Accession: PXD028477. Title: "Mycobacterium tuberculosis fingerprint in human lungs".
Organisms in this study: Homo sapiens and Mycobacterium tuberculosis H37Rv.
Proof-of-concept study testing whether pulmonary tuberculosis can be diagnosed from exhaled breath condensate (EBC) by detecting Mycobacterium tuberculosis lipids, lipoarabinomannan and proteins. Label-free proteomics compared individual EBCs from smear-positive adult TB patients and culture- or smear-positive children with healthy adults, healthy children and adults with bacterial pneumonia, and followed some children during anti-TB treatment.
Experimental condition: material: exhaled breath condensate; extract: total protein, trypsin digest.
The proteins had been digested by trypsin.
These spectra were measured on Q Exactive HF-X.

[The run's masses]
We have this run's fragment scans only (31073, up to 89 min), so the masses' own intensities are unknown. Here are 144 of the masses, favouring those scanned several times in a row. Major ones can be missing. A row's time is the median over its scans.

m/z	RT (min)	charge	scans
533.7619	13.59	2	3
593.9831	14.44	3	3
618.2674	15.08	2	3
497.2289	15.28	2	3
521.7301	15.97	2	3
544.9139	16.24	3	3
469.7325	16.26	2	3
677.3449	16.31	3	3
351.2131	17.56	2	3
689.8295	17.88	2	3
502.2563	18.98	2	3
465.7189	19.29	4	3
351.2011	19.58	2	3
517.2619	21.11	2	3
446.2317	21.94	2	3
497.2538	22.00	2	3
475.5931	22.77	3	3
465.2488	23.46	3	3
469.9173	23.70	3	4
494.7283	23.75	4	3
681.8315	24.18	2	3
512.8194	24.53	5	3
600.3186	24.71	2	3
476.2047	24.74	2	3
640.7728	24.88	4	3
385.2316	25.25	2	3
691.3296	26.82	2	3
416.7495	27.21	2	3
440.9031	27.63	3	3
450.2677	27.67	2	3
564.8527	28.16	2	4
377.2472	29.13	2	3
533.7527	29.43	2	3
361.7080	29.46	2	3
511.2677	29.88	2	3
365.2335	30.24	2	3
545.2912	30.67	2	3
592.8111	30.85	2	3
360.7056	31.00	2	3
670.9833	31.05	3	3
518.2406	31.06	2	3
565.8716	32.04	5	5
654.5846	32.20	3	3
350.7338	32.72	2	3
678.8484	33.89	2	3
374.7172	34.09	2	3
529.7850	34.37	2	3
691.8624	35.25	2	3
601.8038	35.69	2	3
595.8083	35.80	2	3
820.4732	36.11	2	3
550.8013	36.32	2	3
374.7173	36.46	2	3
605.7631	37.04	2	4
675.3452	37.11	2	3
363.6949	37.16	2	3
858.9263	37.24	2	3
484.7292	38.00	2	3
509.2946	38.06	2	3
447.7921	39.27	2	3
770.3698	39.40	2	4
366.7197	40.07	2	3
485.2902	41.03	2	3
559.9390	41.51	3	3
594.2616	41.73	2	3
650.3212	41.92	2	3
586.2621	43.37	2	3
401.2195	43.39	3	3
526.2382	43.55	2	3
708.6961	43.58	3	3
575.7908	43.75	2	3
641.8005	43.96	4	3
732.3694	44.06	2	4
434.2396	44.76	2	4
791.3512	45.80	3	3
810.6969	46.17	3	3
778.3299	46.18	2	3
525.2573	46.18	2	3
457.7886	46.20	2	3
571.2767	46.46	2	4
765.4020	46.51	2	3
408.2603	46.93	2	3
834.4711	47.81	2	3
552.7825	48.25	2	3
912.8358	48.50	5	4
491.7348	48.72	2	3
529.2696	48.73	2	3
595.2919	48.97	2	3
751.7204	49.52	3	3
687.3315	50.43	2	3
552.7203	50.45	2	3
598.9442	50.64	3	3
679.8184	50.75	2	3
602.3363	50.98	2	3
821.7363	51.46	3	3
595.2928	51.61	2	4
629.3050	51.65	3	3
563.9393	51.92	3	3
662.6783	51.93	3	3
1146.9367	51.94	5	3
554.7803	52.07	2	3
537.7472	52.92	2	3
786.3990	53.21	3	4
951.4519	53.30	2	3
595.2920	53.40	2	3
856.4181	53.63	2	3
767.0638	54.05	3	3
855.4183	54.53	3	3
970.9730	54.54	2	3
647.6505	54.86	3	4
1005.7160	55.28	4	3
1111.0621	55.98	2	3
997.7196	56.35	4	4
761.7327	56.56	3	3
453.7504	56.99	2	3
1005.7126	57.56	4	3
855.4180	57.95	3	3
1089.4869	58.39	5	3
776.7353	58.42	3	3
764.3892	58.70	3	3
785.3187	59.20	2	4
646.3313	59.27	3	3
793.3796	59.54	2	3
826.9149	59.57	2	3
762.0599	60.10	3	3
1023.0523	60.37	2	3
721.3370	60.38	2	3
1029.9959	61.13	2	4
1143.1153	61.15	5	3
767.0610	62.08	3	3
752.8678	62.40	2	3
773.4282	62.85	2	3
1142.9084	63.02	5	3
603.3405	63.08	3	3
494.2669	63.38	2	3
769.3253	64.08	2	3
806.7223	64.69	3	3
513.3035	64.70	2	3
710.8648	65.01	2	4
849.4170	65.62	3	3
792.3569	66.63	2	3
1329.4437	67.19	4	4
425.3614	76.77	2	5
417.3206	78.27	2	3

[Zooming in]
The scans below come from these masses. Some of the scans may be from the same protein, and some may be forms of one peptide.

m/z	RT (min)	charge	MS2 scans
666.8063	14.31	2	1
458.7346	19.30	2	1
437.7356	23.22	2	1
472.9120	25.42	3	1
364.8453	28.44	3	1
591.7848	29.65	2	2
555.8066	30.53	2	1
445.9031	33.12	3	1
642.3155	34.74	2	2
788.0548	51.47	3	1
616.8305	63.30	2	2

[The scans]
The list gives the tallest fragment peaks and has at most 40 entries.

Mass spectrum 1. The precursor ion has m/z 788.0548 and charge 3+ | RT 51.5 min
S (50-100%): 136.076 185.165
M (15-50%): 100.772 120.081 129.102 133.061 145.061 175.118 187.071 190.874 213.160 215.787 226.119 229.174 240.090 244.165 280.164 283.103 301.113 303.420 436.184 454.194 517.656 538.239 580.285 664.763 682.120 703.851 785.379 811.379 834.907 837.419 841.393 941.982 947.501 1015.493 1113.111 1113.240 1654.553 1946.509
Ion assignments: -
Interpretation: none found

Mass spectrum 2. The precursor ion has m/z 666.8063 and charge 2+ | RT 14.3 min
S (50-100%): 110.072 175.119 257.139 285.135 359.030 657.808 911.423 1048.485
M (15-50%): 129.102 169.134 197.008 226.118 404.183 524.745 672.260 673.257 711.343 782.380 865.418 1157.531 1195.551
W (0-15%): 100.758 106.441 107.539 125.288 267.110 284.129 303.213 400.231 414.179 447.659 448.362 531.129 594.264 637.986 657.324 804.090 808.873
Ion assignments: {"imm(H)": 110.07, "y_1": 175.12, "a_2": 257.14, "int(HE)": 267.11, "b_2": 285.14, "b_3-H2O": 404.18, "int(FHE)": 414.18, "y_10^2+": 524.75, "parent-H2O^2+": 657.81, "y_7": 711.34, "y_8": 782.38, "y_9": 911.42, "y_10": 1048.49, "y_11": 1195.55}
Interpretation: HFHEAGYTSAGR (almost certain, 99%)
From: Aspartyl/glutamyl-tRNA(Asn/Gln) amidotransferase subunit B (gatB, P9WN61, Mycobacterium tuberculosis)

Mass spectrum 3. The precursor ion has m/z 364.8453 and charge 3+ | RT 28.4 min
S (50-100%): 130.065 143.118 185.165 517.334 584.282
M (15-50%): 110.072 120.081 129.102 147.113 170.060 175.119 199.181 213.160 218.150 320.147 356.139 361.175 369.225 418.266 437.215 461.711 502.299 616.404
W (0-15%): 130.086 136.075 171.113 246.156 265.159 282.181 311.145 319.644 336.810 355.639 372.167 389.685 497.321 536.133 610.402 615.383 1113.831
Ion assignments: {"imm(H)": 110.07, "imm(F)": 120.08, "a_2": 143.12, "b_2": 171.11, "y_1": 175.12, "y_5^2+": 361.18, "y_6^2+": 389.69, "y_3": 437.22, "y_8^2+": 461.71, "y_4": 584.28}
Interpretation: GLGSGHFFDR (almost certain, 99%)
From: Probable acyl-CoA thioesterase II TesB1 (tesB1, O06135, Mycobacterium tuberculosis)

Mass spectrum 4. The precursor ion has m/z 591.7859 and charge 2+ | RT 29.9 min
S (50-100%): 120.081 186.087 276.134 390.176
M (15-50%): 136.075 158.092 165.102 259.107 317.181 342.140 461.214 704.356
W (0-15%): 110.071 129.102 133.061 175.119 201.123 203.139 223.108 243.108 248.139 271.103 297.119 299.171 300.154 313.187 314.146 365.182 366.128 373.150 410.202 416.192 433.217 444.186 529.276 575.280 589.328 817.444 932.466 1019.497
Ion assignments: {"imm(Y)": 136.08, "y_1-NH3": 158.09, "y_1": 175.12, "a_2": 223.11, "b_3": 366.13, "y_5": 589.33, "y_6": 704.36, "y_7": 817.44, "y_8": 932.47, "y_9": 1019.50}
Interpretation: YSDLDVDTVR (almost certain, 99%)
From: Broad-specificity linear acyl-CoA dehydrogenase FadE5 (fadE15, O53158, Mycobacterium tuberculosis)

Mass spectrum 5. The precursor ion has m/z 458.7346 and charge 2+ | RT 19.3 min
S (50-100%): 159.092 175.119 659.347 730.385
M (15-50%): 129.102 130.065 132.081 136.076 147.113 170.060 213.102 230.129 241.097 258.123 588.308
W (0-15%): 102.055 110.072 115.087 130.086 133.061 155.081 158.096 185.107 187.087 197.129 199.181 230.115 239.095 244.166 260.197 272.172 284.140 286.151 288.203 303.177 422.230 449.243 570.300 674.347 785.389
Ion assignments: {"imm(E)": 102.06, "imm(W)": 159.09, "y_1": 175.12, "a_2": 230.13, "b_2": 258.12, "y_2-NH3": 286.15, "y_2": 303.18, "y_5-H2O": 570.30, "y_5": 588.31, "y_6": 659.35, "y_7": 730.39}
Interpretation: WAAEGVQR (almost certain, 99%)
From: Broad-specificity linear acyl-CoA dehydrogenase FadE5 (fadE15, O53158, Mycobacterium tuberculosis)

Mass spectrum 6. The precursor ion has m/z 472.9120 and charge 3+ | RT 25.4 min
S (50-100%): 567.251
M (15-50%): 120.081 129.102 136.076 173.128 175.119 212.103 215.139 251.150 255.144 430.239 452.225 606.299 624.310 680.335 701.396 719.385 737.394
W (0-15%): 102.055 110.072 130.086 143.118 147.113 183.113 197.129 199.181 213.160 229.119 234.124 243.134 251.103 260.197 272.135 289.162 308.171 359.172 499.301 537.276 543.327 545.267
Ion assignments: {"imm(H)": 110.07, "imm(Y)": 136.08, "y_1": 175.12, "int(ID)": 229.12, "b_2": 251.15, "y_2-NH3": 272.14, "y_2": 289.16, "b_3": 308.17, "y_3": 452.23, "b_6": 537.28, "y_4": 567.25, "b_7-H2O": 606.30, "b_7": 624.31, "y_5": 680.34, "b_8-H2O": 719.39, "b_8": 737.39}
Interpretation: IHGATGSLIDYNR (almost certain, 99%)
From: Aspartyl/glutamyl-tRNA(Asn/Gln) amidotransferase subunit B (gatB, P9WN61, Mycobacterium tuberculosis)

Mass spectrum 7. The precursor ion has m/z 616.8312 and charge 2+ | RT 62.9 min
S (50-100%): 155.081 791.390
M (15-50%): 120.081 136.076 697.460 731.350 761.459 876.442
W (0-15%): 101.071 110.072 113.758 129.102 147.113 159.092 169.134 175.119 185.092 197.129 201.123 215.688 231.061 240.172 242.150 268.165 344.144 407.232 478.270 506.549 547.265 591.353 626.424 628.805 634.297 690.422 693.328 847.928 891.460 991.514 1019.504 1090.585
Ion assignments: {"imm(Q)": 101.07, "y_1-H2O": 129.10, "y_1": 147.11, "b_2": 231.06, "b_3": 344.14, "y_3": 407.23, "y_4": 478.27, "y_5": 591.35, "y_6-CH4SO": 626.42, "y_6": 690.42, "y_7-CH4SO": 697.46, "y_7": 761.46}
Interpretation: DDLQAVIAM(ox)LK (almost certain, 99%)
From: Nucleotide-binding protein Rv0566c (Rv0566c, P9WFK9, Mycobacterium tuberculosis)

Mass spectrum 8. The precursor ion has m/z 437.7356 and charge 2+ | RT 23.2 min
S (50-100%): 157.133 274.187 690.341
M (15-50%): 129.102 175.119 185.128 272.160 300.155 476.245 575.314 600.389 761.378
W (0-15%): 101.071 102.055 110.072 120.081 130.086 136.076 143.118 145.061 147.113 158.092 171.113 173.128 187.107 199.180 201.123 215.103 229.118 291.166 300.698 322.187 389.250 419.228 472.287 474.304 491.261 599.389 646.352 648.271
Ion assignments: {"a_2": 157.13, "y_1-NH3": 158.09, "y_1": 175.12, "b_2": 185.13, "int(VS)": 187.11, "int(LD-CO)": 201.12, "int(DV)": 215.10, "int(LD)": 229.12, "a_3": 272.16, "y_2": 274.19, "b_3": 300.16, "y_4": 476.25, "y_5": 575.31, "y_6": 690.34}
Interpretation: ALDVSDVR (almost certain, 99%)
From: Aspartyl/glutamyl-tRNA(Asn/Gln) amidotransferase subunit B (gatB, P9WN61, Mycobacterium tuberculosis)

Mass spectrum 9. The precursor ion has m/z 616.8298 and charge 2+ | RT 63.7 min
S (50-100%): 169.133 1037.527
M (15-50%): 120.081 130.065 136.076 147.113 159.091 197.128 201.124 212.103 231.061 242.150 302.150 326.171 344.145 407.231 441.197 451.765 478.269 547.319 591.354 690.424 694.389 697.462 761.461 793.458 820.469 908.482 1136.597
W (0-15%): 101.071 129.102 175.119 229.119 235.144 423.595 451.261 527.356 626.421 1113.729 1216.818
The same precursor as scan 7. The peaks in common include that scan's b_2, b_3, y_1, y_3, y_4, y_5, y_6 and y_7.
Ion assignments: {"imm(Q)": 101.07, "y_1-H2O": 129.10, "y_1": 147.11, "b_2": 231.06, "b_3": 344.15, "y_3": 407.23, "y_4": 478.27, "y_5-CH4SO": 527.36, "y_5": 591.35, "y_6-CH4SO": 626.42, "y_6": 690.42, "y_7-CH4SO": 697.46, "y_7": 761.46}
Interpretation: DDLQAVIAM(ox)LK (almost certain, 99%)
From: Nucleotide-binding protein Rv0566c (Rv0566c, P9WFK9, Mycobacterium tuberculosis)

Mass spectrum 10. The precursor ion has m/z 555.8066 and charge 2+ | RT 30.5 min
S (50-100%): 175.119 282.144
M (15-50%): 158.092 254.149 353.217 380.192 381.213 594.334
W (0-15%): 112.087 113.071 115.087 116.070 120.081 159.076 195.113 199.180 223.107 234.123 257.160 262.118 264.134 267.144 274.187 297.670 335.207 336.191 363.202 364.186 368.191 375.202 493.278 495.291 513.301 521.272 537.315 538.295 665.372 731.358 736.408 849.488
Ion assignments: {"imm(R-NH3)": 112.09, "imm(F)": 120.08, "y_1-NH3": 158.09, "y_1": 175.12, "int(PP)": 195.11, "a_2": 234.12, "b_2": 262.12, "y_5^2+": 297.67, "int(LAAP)": 353.22, "int(APPP)": 363.20, "b_3": 375.20, "y_5": 594.33, "y_6": 665.37, "y_7": 736.41, "y_8": 849.49}
Interpretation: NFLAAPPPQR (almost certain, 99%)
From: Low molecular weight T-cell antigen TB8.4 (TB8.4, O50430, Mycobacterium tuberculosis)

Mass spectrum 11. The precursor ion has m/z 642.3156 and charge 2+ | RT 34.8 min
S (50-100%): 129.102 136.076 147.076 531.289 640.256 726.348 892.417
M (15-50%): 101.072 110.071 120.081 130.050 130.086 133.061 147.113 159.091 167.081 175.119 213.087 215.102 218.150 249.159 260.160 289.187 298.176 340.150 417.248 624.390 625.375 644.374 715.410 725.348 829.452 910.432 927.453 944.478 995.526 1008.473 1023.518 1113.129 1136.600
Ion assignments: {"imm(Q)": 101.07, "y_1-H2O": 129.10, "y_1-NH3": 130.09, "y_1": 147.11, "a_2": 213.09, "y_2": 218.15, "y_3": 289.19, "b_3": 340.15, "y_4": 417.25, "y_5": 531.29, "b_6": 640.26, "y_6": 644.37, "y_7": 715.41, "y_8": 829.45, "y_9-NH3": 927.45, "y_9": 944.48}
Interpretation: (pyro)-QEVDNALNQAAK (almost certain, 99%)
From: Nucleotide-binding protein Rv0566c (Rv0566c, P9WFK9, Mycobacterium tuberculosis)

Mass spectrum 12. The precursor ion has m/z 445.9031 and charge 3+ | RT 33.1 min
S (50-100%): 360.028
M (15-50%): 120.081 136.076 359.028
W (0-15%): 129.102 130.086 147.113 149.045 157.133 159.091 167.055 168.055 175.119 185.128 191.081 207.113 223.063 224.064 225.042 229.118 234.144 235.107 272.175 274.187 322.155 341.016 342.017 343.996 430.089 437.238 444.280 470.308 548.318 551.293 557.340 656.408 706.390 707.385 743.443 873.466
Ion assignments: {"y_1-H2O": 129.10, "y_1-NH3": 130.09, "imm(Y)": 136.08, "y_1": 147.11, "imm(W)": 159.09, "y_2": 234.14, "a_2": 322.16, "y_8^2+": 437.24, "y_4": 444.28, "y_8": 873.47}
Interpretation: YWLDADKPISK (highly likely, 90%)
From: HTH-type transcriptional activator FasR (fasR, O05858, Mycobacterium tuberculosis)
Another precursor seems to contribute: FSVSPVVR (2+, m/z 445.76): y_1 175.12, b_2 235.11, y_2 274.19, y_4 470.31, y_5 557.34, y_6 656.41, y_7 743.44

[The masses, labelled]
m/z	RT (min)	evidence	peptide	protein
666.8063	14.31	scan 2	HFHEAGYTSAGR	gatB
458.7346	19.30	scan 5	WAAEGVQR	fadE15
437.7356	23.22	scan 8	ALDVSDVR	gatB
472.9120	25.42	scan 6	IHGATGSLIDYNR	gatB
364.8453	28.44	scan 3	GLGSGHFFDR	tesB1
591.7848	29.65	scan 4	YSDLDVDTVR	fadE15
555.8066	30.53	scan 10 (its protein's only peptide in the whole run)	NFLAAPPPQR	TB8.4 (rests on one peptide)
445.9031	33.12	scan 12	YWLDADKPISK	fasR
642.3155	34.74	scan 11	(pyro)-QEVDNALNQAAK	Rv0566c
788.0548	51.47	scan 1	unknown	-
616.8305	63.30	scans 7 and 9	DDLQAVIAM(ox)LK	Rv0566c

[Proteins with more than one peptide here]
- Scans 2, 6 and 8: 3 peptides of Aspartyl/glutamyl-tRNA(Asn/Gln) amidotransferase subunit B (gatB, P9WN61, Mycobacterium tuberculosis). These scans cover residues 163-175, 212-219 and 283-294 of its 509 residues.
- Scans 4 and 5: 2 peptides of Broad-specificity linear acyl-CoA dehydrogenase FadE5 (fadE15, O53158, Mycobacterium tuberculosis). These scans cover residues 30-39 and 149-156 of its 609 residues.
- Scans 7, 9 and 11: 2 peptides of Nucleotide-binding protein Rv0566c (Rv0566c, P9WFK9, Mycobacterium tuberculosis). These scans cover residues 15-26 and 139-149 of its 163 residues.